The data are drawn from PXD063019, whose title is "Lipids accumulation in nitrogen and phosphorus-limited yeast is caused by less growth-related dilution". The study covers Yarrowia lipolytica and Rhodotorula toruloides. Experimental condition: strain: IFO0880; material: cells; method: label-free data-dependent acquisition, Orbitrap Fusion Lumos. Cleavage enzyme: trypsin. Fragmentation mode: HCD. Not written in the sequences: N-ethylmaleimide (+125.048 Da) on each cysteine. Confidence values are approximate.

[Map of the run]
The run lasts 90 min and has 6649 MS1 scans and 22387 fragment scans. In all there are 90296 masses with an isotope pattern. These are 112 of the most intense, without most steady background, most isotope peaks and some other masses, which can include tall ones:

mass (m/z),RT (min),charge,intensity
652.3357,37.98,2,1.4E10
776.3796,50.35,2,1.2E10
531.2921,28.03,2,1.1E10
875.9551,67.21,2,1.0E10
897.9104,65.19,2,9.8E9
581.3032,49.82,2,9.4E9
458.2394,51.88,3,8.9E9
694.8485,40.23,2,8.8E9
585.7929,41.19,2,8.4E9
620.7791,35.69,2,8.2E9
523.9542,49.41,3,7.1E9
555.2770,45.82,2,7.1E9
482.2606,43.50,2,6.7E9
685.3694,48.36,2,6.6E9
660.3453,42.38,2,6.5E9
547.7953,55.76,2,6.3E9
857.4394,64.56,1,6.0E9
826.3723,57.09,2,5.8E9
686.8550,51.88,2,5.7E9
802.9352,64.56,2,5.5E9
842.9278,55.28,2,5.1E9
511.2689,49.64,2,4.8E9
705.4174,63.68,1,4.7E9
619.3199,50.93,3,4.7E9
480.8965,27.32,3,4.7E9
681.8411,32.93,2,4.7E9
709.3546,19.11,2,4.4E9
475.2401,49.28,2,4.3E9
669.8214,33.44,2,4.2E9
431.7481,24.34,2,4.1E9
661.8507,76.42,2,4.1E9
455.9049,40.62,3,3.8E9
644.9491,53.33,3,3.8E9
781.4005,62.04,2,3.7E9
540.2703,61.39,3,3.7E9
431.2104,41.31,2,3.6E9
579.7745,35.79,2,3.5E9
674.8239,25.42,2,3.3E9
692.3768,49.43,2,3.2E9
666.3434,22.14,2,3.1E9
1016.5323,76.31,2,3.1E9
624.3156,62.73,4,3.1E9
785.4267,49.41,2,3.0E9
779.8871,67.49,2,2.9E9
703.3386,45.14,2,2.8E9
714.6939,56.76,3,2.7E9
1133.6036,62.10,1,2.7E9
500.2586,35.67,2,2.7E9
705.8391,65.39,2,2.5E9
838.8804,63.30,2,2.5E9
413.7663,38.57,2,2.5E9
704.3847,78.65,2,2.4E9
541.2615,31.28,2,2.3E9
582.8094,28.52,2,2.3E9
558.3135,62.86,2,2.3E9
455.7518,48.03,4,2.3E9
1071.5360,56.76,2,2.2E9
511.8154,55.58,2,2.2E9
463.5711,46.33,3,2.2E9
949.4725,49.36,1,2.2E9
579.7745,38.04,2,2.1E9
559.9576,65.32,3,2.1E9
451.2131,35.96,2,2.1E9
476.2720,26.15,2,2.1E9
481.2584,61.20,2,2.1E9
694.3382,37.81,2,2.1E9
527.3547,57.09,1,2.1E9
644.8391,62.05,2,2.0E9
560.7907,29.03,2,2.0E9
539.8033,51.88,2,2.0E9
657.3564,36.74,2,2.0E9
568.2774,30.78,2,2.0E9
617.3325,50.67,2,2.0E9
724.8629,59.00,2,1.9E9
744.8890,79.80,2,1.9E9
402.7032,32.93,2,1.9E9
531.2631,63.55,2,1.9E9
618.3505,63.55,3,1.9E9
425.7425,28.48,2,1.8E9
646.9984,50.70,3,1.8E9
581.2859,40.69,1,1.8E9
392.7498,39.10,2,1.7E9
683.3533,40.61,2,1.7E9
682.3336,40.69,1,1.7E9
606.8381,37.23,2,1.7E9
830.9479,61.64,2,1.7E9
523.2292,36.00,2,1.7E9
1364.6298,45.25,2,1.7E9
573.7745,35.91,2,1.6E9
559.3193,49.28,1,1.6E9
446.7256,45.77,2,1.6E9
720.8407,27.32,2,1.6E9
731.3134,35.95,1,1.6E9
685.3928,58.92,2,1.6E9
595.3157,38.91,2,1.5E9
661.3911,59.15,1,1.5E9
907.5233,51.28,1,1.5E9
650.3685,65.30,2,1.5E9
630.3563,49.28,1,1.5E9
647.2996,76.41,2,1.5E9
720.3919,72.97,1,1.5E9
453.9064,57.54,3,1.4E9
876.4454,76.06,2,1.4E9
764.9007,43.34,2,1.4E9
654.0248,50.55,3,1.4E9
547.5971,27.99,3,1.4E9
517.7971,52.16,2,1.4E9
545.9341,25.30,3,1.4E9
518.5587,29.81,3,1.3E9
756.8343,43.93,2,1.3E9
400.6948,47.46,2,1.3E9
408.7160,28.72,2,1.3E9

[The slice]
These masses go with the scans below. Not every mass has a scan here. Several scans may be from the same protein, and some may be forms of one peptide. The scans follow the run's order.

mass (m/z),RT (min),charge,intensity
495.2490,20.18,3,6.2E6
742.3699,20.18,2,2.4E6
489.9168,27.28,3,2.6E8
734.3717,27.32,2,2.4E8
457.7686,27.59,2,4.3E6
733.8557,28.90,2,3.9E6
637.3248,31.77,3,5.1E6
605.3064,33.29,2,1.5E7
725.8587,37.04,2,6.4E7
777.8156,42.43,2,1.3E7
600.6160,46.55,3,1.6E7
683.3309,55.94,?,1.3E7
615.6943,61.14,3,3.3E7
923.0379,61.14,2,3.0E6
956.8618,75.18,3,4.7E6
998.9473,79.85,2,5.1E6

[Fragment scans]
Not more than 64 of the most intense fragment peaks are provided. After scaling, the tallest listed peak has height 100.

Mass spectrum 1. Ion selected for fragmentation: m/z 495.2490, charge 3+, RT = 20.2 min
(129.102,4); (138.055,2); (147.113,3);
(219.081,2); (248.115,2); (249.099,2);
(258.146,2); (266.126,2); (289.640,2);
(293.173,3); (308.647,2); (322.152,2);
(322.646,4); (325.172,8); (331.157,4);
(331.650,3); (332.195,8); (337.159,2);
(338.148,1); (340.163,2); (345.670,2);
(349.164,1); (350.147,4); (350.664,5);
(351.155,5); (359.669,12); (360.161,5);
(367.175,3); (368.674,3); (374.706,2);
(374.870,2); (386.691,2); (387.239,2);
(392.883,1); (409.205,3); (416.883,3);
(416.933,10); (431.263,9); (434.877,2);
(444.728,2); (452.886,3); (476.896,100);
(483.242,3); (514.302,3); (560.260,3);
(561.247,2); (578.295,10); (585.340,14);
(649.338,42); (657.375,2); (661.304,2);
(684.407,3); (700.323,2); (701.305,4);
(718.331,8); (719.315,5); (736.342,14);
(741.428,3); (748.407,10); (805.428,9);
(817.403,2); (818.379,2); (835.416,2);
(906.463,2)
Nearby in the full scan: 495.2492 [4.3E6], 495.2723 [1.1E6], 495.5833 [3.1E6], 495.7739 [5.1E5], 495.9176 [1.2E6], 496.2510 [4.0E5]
Peak labels:
y1 147.113
y3 332.195
y4 431.263
y5 578.295
y6 649.338
y6 2+ 325.172
y7 748.407
y7 2+ 374.706
y8 805.428
b2 266.126
b3 367.175
b5 2+ 289.640
b6 2+ 340.163
b7 736.342
b7 2+ 368.674
b8 835.416
y1-H2O 129.102
y2-NH3 258.146
y5-CH4SO 514.302
y6-CH4SO 585.340
y6-CH4SO 2+ 293.173
y7-CH4SO 684.407
y8-CH4SO 741.428
b2-H2O 248.115
b2-NH3 249.099
b3-H2O 349.164
b3-NH3 350.147
b5-H2O 560.260
b5-NH3 561.247
b6-H2O 661.304
b6-H2O 2+ 331.157
b6-NH3 2+ 331.650
b7-H2O 718.331
b7-NH3 719.315
b7-H2O 2+ 359.669
b7-NH3 2+ 360.161
b8-H2O 817.403
b8-NH3 818.379
b8-H2O 2+ 409.205
int. AM(ox) 219.081
Candidate peptides:
- QHTPNTGVAM(ox)VGQK (secure, 99%)
From: Ribosomal protein S16-domain containing protein (FGENESH: predicted gene_13.244, A0A0K3CNJ8)

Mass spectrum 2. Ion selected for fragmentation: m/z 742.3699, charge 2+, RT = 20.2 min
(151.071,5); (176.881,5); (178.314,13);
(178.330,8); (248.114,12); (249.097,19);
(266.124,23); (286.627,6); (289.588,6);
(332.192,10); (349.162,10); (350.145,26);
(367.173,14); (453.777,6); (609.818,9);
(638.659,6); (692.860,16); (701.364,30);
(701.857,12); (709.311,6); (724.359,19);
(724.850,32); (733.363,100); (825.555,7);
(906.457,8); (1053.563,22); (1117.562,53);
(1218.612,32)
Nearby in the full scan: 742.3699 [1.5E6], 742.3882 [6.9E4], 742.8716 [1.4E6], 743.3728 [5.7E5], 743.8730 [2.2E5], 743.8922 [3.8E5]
Same neutral mass as scan 1, at another charge and at about the same time. Shared peaks include scan 1's b2, b3 and y3.
Peak labels:
y3 332.192
y11 1117.562
y12 1218.612
y12 2+ 609.818
b2 266.124
b3 367.173
b9 906.457
y11-CH4SO 1053.563
b2-H2O 248.114
b2-NH3 249.097
b3-H2O 349.162
b3-NH3 350.145
parent-H2O 2+ 733.363
Candidate peptides:
- QHTPNTGVAM(ox)VGQK (probable, 90%)
From: Ribosomal protein S16-domain containing protein (FGENESH: predicted gene_13.244, A0A0K3CNJ8)

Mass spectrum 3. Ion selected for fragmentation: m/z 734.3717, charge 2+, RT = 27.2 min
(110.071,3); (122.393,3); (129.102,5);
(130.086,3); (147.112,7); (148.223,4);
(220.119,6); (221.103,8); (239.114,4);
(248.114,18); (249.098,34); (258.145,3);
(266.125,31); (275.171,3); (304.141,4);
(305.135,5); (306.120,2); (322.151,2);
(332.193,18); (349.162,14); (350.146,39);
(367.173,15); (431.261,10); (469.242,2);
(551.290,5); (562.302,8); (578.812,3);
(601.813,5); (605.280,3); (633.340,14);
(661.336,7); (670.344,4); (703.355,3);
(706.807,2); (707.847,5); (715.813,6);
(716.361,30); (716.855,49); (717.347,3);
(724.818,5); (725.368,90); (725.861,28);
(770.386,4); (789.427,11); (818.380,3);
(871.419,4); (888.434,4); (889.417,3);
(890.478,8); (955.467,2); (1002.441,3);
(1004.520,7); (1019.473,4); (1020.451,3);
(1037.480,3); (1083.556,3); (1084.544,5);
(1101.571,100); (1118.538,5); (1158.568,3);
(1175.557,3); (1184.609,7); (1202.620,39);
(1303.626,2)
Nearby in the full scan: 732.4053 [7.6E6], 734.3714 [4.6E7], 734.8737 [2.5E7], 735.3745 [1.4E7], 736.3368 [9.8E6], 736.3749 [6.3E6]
Compared with scan 1, this peptide measures about 16.00 Da lighter. Recurring here: that scan's b2, b3, y1, y3 and y4. Shifted by that mass: that scan's y5 to 562.302, y6 to 633.340, y8 to 789.427.
Peak labels:
y1 147.112
y2 275.171
y3 332.193
y4 431.261
y5 562.302
y6 633.340
y8 789.427
y9 890.478
y10 1004.520
y11 1101.571
y11 2+ 551.290
y12 1202.620
y12 2+ 601.813
y13 2+ 670.344
b2 266.125
b3 367.173
b10 1037.480
y1-H2O 129.102
y1-NH3 130.086
y2-NH3 258.145
y11-H2O 1083.556
y11-NH3 1084.544
y12-H2O 1184.609
y13-H2O 2+ 661.336
b2-H2O 248.114
b2-NH3 249.098
b3-H2O 349.162
b3-NH3 350.146
b8-NH3 818.380
b9-H2O 888.434
b9-NH3 889.417
b10-H2O 1019.473
b10-NH3 1020.451
b11-H2O 1118.538
b12-H2O 1175.557
b13-H2O 1303.626
parent-H2O 2+ 725.368
parent-NH3 2+ 725.861
int. HT-H2O 221.103
int. HT 239.114
int. PNTGV 469.242
imm. H 110.071
Candidate peptides:
- QHTPNTGVAMVGQK (secure, 99%)
From: Ribosomal protein S16-domain containing protein (FGENESH: predicted gene_13.244, A0A0K3CNJ8)

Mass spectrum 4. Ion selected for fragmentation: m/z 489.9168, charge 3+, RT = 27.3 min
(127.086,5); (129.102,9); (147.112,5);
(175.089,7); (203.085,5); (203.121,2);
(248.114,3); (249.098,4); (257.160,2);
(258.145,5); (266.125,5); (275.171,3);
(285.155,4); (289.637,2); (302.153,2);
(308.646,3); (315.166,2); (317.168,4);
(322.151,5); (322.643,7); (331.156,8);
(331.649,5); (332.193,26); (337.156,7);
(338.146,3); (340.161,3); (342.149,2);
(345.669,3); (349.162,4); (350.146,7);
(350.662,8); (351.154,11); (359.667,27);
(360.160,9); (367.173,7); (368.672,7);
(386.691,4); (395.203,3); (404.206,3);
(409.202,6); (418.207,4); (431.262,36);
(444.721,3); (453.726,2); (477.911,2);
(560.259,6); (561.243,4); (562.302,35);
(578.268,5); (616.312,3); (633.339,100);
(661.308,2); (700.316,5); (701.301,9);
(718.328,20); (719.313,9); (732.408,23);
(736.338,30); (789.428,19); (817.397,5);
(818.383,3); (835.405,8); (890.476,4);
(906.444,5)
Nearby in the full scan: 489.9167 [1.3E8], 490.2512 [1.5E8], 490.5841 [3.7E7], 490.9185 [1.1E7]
Same neutral mass as scan 3, in a different charge state and at about the same time. Recurring here: that scan's y1, y2, y3, y4, y5, y6, y8 and y9.
Peak labels:
y1 147.112
y2 275.171
y3 332.193
y4 431.262
y5 562.302
y6 633.339
y7 732.408
y8 789.428
y9 890.476
b2 266.125
b3 367.173
b5 578.268
b5 2+ 289.637
b6 2+ 340.161
b7 736.338
b7 2+ 368.672
b8 835.405
b8 2+ 418.207
b9 906.444
b9 2+ 453.726
y1-H2O 129.102
y2-H2O 257.160
y2-NH3 258.145
y3-NH3 315.166
y6-NH3 616.312
b2-H2O 248.114
b2-NH3 249.098
b3-H2O 349.162
b3-NH3 350.146
b5-H2O 560.259
b5-NH3 561.243
b6-H2O 2+ 331.156
b6-NH3 2+ 331.649
b7-H2O 718.328
b7-NH3 719.313
b7-H2O 2+ 359.667
b7-NH3 2+ 360.160
b8-H2O 817.397
b8-NH3 818.383
b8-H2O 2+ 409.202
b9-H2O 2+ 444.721
int. AM-CO 175.089
int. AM 203.085
int. VGQ 285.155
int. VAM 302.153
Candidate peptides:
- QHTPNTGVAMVGQK (secure, 99%)
From: Ribosomal protein S16-domain containing protein (FGENESH: predicted gene_13.244, A0A0K3CNJ8)

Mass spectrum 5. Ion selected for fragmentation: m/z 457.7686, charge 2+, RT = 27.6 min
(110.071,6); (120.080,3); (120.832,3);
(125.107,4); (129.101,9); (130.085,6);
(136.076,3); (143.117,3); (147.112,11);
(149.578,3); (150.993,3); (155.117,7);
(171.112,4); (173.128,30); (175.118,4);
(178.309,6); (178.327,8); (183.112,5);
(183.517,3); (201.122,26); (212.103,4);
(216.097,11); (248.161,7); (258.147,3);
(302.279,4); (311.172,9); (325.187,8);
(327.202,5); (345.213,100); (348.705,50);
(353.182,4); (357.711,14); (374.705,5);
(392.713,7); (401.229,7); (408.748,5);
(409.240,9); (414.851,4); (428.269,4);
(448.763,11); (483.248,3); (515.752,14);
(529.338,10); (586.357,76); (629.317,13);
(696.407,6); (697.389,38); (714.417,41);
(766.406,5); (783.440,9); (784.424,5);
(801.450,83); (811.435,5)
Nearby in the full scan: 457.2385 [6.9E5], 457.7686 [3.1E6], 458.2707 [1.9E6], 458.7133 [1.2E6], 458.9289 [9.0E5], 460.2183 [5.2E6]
Peak labels:
y1 147.112
y2 248.161
y3 345.213
y5 529.338
y6 586.357
y7 714.417
y7 2+ 357.711
y8 801.450
y8 2+ 401.229
b2 201.122
y1-H2O 129.101
y1-NH3 130.085
y3-H2O 327.202
y7-H2O 696.407
y7-NH3 697.389
y7-H2O 2+ 348.705
y8-H2O 783.440
y8-NH3 784.424
y8-NH3 2+ 392.713
b2-H2O 183.112
b3-H2O 311.172
a2 173.128
parent-H2O 2+ 448.763
int. SQ 216.097
Candidate peptides:
- LSQGALPTK (secure, 99%)
From: Ribosomal protein S16-domain containing protein (FGENESH: predicted gene_13.244, A0A0K3CNJ8)

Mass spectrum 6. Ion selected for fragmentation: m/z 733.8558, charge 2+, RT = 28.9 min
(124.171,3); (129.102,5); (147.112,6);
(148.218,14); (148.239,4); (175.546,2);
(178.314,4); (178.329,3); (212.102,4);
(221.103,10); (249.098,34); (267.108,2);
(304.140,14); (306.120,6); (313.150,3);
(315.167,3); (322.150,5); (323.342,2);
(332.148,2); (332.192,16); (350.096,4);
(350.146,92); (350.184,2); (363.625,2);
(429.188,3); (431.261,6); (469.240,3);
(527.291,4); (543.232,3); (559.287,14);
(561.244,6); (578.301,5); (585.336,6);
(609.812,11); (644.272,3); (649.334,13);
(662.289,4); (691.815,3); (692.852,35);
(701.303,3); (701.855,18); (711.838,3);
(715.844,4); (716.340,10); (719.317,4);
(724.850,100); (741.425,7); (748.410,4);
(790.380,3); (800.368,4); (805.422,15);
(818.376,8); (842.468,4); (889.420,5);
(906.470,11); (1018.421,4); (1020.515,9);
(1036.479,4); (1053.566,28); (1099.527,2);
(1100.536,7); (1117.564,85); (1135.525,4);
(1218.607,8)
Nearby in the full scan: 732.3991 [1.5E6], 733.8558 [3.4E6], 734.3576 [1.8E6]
Compared with scan 1, the neutral mass is about 17.03 Da lighter. The peaks in common include scan 1's y1, y3, y4, y5, y6, y7 and y8. Moved by the same mass: scan 1's b2 to 249.098, b3 to 350.146, b7 to 719.317, b8 to 818.376.
Peak labels:
y1 147.112
y3 332.192
y4 431.261
y5 578.301
y6 649.334
y7 748.410
y8 805.422
y9 906.470
y10 1020.515
y11 1117.564
y11 2+ 559.287
y12 1218.607
y12 2+ 609.812
b2 249.098
b3 350.146
b5 561.244
b6 662.289
b7 719.317
b8 818.376
b9 889.420
b11 1135.525
y1-H2O 129.102
y3-NH3 315.167
y6-CH4SO 585.336
y8-CH4SO 741.425
y9-CH4SO 842.468
y11-CH4SO 1053.566
y11-NH3 1100.536
y11-CH4SO 2+ 527.291
b4-H2O 429.188
b5-H2O 543.232
b6-H2O 644.272
b7-H2O 701.303
b8-H2O 800.368
a2 221.103
a3 322.150
a8 790.380
parent-CH4SO 2+ 701.855
parent-H2O 2+ 724.850
int. PN 212.102
int. TPN 313.150
int. PNTGV 469.240
Candidate peptides:
- (pyro)-QHTPNTGVAM(ox)VGQK (secure, 99%)
From: Ribosomal protein S16-domain containing protein (FGENESH: predicted gene_13.244, A0A0K3CNJ8)

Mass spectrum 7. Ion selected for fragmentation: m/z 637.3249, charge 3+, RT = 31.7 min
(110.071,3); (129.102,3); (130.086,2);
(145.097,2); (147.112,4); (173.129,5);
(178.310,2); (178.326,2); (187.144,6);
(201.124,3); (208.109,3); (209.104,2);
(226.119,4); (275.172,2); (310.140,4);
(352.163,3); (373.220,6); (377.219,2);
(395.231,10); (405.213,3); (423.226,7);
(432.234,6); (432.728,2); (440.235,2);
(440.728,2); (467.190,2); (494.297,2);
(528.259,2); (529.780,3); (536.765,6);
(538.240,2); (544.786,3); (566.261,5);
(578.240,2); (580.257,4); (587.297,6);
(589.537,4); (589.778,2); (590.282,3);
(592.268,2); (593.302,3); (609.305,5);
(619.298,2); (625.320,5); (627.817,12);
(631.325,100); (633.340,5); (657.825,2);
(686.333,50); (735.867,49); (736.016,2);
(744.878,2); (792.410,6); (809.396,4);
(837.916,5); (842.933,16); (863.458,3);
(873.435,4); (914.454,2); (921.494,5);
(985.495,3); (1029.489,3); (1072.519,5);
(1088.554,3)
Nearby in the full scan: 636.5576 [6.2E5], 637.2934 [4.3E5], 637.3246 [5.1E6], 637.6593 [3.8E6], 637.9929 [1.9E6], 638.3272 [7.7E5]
Peak labels:
y1 147.112
y3 275.172
y6 590.282
y11 1029.489
y12 2+ 593.302
y13 2+ 657.825
y14 2+ 686.333
y15 2+ 735.867
y16 2+ 792.410
y17 2+ 842.933
b2 226.119
y1-H2O 129.102
y1-NH3 130.086
y2-NH3 201.124
b2-H2O 208.109
b3-NH3 310.140
b4-NH3 423.226
b15-H2O 2+ 744.878
b16-H2O 2+ 809.396
b17-H2O 2+ 837.916
b18-H2O 2+ 873.435
parent-H2O 3+ 631.325
Candidate peptides:
- QPTIVGERPAAAEGEEGAK (secure, 99%)
From: BY PROTMAP: gi|472585839|gb|EMS23381.1| R3H domain containing protein [Rhodosporidium toruloides NP11] gi|647395767|emb|CDR37452.1| RHTO0S02e15038g1_1 [Rhodosporidium toruloides] (FGENESH: predicted gene_5.44, A0A0K3CCJ3)

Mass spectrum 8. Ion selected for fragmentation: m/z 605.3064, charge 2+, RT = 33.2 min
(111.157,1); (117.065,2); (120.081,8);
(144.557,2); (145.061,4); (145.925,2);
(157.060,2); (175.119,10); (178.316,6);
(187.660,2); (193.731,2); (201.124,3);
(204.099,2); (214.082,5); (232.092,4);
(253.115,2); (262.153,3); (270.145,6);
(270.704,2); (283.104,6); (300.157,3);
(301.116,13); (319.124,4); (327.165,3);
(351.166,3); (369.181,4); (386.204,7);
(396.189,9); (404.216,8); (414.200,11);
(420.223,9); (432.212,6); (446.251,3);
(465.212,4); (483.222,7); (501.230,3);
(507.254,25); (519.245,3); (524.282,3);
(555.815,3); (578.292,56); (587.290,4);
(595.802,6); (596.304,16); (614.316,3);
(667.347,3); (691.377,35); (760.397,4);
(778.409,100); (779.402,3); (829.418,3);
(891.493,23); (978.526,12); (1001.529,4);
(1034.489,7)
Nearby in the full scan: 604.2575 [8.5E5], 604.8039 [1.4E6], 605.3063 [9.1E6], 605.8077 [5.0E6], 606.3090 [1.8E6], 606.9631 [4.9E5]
Peak labels:
y1 175.119
y2 262.153
y4 420.223
y5 507.254
y6 578.292
y7 691.377
y8 778.409
y9 891.493
y9 2+ 446.251
y10 978.526
b2 145.061
b3 232.092
b4 319.124
b5 432.212
b6 519.245
y8-H2O 760.397
y11-H2O 2+ 524.282
b3-H2O 214.082
b4-H2O 301.116
b5-H2O 414.200
b6-H2O 501.230
b7-H2O 614.316
a2 117.065
a3 204.099
a5 404.216
parent-H2O 2+ 596.304
int. SL 201.124
Candidate peptides:
- SGSSLSLASSASR (secure, 99%)
From: BY PROTMAP: gi|472585839|gb|EMS23381.1| R3H domain containing protein [Rhodosporidium toruloides NP11] gi|647395767|emb|CDR37452.1| RHTO0S02e15038g1_1 [Rhodosporidium toruloides] (FGENESH: predicted gene_5.44, A0A0K3CCJ3)

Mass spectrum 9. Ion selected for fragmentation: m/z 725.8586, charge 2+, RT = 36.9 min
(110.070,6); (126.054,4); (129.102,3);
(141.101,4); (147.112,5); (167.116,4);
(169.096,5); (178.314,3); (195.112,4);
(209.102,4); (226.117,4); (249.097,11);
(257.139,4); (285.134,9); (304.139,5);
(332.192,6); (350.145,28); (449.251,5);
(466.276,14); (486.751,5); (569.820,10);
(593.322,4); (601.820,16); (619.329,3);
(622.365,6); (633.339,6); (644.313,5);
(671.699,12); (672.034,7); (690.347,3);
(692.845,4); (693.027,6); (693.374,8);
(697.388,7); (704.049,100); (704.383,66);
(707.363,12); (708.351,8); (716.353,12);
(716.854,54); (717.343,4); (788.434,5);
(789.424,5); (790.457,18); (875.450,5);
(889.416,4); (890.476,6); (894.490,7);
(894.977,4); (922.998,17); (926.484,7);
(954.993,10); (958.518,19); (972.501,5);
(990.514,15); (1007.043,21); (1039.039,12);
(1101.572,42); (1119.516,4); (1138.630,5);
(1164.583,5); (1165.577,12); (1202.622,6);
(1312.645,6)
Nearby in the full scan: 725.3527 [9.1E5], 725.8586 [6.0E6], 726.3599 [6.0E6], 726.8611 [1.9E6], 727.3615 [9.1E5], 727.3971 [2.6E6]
Compared with scan 6, the neutral mass is about 15.99 Da lighter. Recurring here: that scan's b2, b3, b9, y1 and y3. Moved by the same mass: scan 6's b11 to 1119.516, y6 to 633.339, y8 to 789.424, y9 to 890.476, y11 to 1101.572.
Peak labels:
y1 147.112
y3 332.192
y6 633.339
y8 789.424
y9 890.476
y11 1101.572
y12 1202.622
y12 2+ 601.820
b2 249.097
b3 350.145
b9 889.416
b11 1119.516
y1-H2O 129.102
parent-H2O 2+ 716.854
parent-NH3 2+ 717.343
imm. H 110.070
Candidate peptides:
- (pyro)-QHTPNTGVAMVGQK (secure, 99%)
From: Ribosomal protein S16-domain containing protein (FGENESH: predicted gene_13.244, A0A0K3CNJ8)

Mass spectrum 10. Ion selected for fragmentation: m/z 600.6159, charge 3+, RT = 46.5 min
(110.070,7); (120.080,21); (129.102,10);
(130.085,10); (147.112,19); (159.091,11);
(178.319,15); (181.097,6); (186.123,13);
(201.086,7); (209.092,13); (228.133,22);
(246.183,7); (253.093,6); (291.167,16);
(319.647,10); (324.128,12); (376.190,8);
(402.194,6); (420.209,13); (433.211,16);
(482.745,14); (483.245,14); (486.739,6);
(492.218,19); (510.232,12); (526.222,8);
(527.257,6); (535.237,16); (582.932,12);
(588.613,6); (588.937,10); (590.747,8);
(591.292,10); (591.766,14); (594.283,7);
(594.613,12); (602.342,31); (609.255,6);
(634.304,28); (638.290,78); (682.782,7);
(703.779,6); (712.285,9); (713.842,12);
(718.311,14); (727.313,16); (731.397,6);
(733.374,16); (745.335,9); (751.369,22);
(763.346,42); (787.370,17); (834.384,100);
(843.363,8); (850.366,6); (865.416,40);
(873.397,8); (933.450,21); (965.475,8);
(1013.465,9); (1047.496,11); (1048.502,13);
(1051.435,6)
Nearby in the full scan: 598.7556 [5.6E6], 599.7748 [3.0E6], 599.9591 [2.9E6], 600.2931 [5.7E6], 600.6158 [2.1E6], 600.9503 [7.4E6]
Peak labels:
y1 147.112
y2 246.183
y5 602.342
y6 731.397
y12 2+ 713.842
y13 2+ 787.370
b9 2+ 535.237
y1-H2O 129.102
y1-NH3 130.085
b2-H2O 209.092
b7-H2O 850.366
b9-H2O 1051.435
b9-H2O 2+ 526.222
b10-H2O 2+ 590.747
b12-H2O 2+ 712.285
parent-H2O 3+ 594.613
imm. H 110.070
imm. F 120.080
Candidate peptides:
- EPFFH(ox)GHSNEDQLVK (outside chance, 20%)
- EPFFHGH(ox)SNEDQLVK (outside chance, 20%)
- something unlisted (uncertain, 60%)
The fragments leave the site open.
From: Casein kinase II subunit alpha (AAT19DRAFT_10148, A0A2S9ZZV8), if the peptide is right

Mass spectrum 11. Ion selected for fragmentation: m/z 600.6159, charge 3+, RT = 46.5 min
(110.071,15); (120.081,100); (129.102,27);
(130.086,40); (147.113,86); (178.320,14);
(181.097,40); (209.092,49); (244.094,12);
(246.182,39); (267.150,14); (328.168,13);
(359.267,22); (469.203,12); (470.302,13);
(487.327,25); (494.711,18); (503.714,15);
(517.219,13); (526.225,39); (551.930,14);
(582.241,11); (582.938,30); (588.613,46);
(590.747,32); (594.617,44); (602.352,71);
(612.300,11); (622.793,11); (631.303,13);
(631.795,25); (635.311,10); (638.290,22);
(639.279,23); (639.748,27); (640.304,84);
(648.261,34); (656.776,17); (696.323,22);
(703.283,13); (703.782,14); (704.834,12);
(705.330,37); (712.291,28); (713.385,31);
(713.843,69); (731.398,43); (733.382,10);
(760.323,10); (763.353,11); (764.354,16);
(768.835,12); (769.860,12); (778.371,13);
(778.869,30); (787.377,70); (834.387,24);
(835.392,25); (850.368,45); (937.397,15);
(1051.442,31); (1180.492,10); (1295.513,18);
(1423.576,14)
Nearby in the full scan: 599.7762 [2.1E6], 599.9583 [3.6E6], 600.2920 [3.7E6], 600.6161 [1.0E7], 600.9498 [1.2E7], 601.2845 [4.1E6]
Peak labels:
y1 147.113
y2 246.182
y3 359.267
y4 487.327
y5 602.352
y6 731.398
y11 2+ 640.304
y12 2+ 713.843
y13 2+ 787.377
y1-H2O 129.102
y1-NH3 130.086
y4-NH3 470.302
y6-H2O 713.385
y11-H2O 2+ 631.303
y11-NH3 2+ 631.795
y12-H2O 2+ 704.834
y12-NH3 2+ 705.330
y13-H2O 2+ 778.371
y13-NH3 2+ 778.869
b2-H2O 209.092
b7-H2O 850.368
b8-H2O 937.397
b8-H2O 2+ 469.203
b9-H2O 1051.442
b9-H2O 2+ 526.225
b10-H2O 1180.492
b10-H2O 2+ 590.747
b11-H2O 1295.513
b11-H2O 2+ 648.261
b12-H2O 1423.576
b12-H2O 2+ 712.291
b13-H2O 2+ 768.835
parent-H2O 3+ 594.617
int. NE 244.094
imm. H 110.071
imm. F 120.081
Candidate peptides:
- EPFFHGH(ox)SNEDQLVK (outside chance, 35%)
- EPFFH(ox)GHSNEDQLVK (outside chance, 35%)
- something unlisted (outside chance, 30%)
The fragments leave the site open.
From: Casein kinase II subunit alpha (AAT19DRAFT_10148, A0A2S9ZZV8), if the peptide is right

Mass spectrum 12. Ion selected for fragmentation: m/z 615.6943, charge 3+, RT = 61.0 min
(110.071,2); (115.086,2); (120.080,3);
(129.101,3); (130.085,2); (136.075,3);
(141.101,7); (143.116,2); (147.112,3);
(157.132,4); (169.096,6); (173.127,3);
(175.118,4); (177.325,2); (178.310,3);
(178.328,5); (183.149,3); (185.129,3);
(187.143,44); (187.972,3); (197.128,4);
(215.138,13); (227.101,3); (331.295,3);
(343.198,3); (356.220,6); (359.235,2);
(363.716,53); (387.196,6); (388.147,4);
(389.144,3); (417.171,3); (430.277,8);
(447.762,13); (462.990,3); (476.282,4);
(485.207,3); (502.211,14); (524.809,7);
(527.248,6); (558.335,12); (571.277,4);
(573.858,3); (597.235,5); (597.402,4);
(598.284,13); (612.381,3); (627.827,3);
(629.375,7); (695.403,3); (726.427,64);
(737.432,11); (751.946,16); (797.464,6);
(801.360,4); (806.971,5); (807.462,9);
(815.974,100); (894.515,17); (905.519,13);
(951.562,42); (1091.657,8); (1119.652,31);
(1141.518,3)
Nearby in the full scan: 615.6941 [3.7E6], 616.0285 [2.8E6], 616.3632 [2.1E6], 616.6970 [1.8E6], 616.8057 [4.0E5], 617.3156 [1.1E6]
Peak labels:
y1 175.118
y3 359.235
y4 430.277
y5 558.335
y6 629.375
y7 726.427
y7 2+ 363.716
y8 797.464
y9 894.515
y9 2+ 447.762
y13 2+ 695.403
y14 2+ 751.946
y15 2+ 815.974
b2 215.138
b3 343.198
b5 612.381
b8 951.562
b8 2+ 476.282
b9 2+ 524.809
b10 1119.652
y15-H2O 2+ 806.971
y15-NH3 2+ 807.462
b2-H2O 197.128
a2 187.143
a10 1091.657
int. PA-CO 141.101
int. AL-CO 157.132
int. PA 169.096
int. AL 185.129
int. EP 227.101
Candidate peptides:
- TIQLRPLEPAPAQALAR (secure, 99%)
From: P-loop containing nucleoside triphosphate hydrolase protein (FGENESH: predicted gene_11.23, A0A0K3CR32)

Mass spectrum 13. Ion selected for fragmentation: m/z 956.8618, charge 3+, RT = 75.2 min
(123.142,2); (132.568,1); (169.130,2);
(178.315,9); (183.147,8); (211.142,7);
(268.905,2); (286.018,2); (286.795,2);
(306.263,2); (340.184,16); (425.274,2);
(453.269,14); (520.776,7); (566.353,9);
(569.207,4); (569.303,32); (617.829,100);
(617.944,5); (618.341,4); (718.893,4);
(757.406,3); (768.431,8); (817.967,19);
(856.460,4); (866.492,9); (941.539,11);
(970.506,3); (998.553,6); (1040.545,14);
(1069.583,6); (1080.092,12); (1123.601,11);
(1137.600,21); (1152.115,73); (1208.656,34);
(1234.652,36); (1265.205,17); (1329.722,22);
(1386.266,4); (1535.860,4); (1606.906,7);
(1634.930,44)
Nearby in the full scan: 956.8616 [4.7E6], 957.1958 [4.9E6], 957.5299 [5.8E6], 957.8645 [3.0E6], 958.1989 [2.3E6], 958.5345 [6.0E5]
Peak labels:
y8 856.460
y10 1040.545
y10 2+ 520.776
y11 1137.600
y11 2+ 569.303
y12 1234.652
y12 2+ 617.829
y18 2+ 941.539
y19 2+ 998.553
y20 2+ 1080.092
y21 2+ 1123.601
y22 2+ 1152.115
y23 2+ 1208.656
y24 2+ 1265.205
y25 2+ 1329.722
y26 2+ 1386.266
b2 211.142
b3 340.184
b4 453.269
b5 566.353
b13 2+ 718.893
b14 1535.860
b14 2+ 768.431
b15 1634.930
b15 2+ 817.967
b16 2+ 866.492
a2 183.147
a4 425.274
Candidate peptides:
- PLELLGSYNPRPVVVPPPSVSPNGQVR (secure, 99%)
From: Ribosomal protein S16-domain containing protein (FGENESH: predicted gene_13.244, A0A0K3CNJ8)

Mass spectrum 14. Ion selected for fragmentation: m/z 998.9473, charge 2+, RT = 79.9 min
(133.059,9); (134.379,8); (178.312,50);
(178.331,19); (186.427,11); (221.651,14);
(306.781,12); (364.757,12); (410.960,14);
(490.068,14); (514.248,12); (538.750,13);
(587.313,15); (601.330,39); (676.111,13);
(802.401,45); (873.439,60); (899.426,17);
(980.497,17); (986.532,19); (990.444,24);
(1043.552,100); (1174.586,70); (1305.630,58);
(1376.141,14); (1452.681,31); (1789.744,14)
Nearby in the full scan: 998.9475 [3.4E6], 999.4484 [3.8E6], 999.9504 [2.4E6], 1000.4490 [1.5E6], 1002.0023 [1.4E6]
Peak labels:
y5 601.330
y7 802.401
y8 873.439
y9 986.532
y10 1043.552
y11 1174.586
y12 1305.630
y13 1452.681
parent-NH3 2+ 990.444
Candidate peptides:
- WDDQFMMGLASNPETVR (secure, 99%)
From: P-loop containing nucleoside triphosphate hydrolase protein (FGENESH: predicted gene_11.23, A0A0K3CR32)

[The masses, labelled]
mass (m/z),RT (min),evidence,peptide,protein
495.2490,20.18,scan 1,QHTPNTGVAM(ox)VGQK,Ribosomal protein S16-domain containing protein (A0A0K3CNJ8)
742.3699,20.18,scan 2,QHTPNTGVAM(ox)VGQK,Ribosomal protein S16-domain containing protein (A0A0K3CNJ8)
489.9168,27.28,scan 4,QHTPNTGVAMVGQK,Ribosomal protein S16-domain containing protein (A0A0K3CNJ8)
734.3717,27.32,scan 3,QHTPNTGVAMVGQK,Ribosomal protein S16-domain containing protein (A0A0K3CNJ8)
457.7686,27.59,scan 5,LSQGALPTK,Ribosomal protein S16-domain containing protein (A0A0K3CNJ8)
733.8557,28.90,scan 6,(pyro)-QHTPNTGVAM(ox)VGQK,Ribosomal protein S16-domain containing protein (A0A0K3CNJ8)
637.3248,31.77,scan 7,QPTIVGERPAAAEGEEGAK,BY PROTMAP: gi|472585839|gb|EMS23381.1| R3H domain containing protein [Rhodosporidium toruloides NP11] gi|647395767|emb|CDR37452.1| RHTO0S02e15038g1_1 [Rhodosporidium toruloides] (A0A0K3CCJ3)
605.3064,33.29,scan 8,SGSSLSLASSASR,BY PROTMAP: gi|472585839|gb|EMS23381.1| R3H domain containing protein [Rhodosporidium toruloides NP11] gi|647395767|emb|CDR37452.1| RHTO0S02e15038g1_1 [Rhodosporidium toruloides] (A0A0K3CCJ3)
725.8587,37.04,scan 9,(pyro)-QHTPNTGVAMVGQK,Ribosomal protein S16-domain containing protein (A0A0K3CNJ8)
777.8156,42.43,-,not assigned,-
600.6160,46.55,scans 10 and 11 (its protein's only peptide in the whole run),EPFFHGH(ox)SNEDQLVK (only a guess),"Casein kinase II subunit alpha (A0A2S9ZZV8), if the peptide is right (rests on one peptide)"
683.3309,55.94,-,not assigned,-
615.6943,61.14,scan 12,TIQLRPLEPAPAQALAR,P-loop containing nucleoside triphosphate hydrolase protein (A0A0K3CR32)
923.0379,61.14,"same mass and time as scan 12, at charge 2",TIQLRPLEPAPAQALAR,P-loop containing nucleoside triphosphate hydrolase protein (A0A0K3CR32)
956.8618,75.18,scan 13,PLELLGSYNPRPVVVPPPSVSPNGQVR,Ribosomal protein S16-domain containing protein (A0A0K3CNJ8)
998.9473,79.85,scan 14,WDDQFMMGLASNPETVR,P-loop containing nucleoside triphosphate hydrolase protein (A0A0K3CR32)

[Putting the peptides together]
- Scans 1, 2, 3, 4, 5, 6, 9 and 13: 3 peptides of Ribosomal protein S16-domain containing protein (FGENESH: predicted gene_13.244, A0A0K3CNJ8). These scans cover residues 34-60, 69-82 and 95-103 of its 165 residues.
- Scans 7 and 8: 2 peptides of BY PROTMAP: gi|472585839|gb|EMS23381.1| R3H domain containing protein [Rhodosporidium toruloides NP11] gi|647395767|emb|CDR37452.1| RHTO0S02e15038g1_1 [Rhodosporidium toruloides] (FGENESH: predicted gene_5.44, A0A0K3CCJ3). These scans cover residues 658-670 and 755-773 of its 996 residues.
- Scans 12 and 14: 2 peptides of P-loop containing nucleoside triphosphate hydrolase protein (FGENESH: predicted gene_11.23, A0A0K3CR32). These scans cover residues 125-141 and 925-941 of its 980 residues.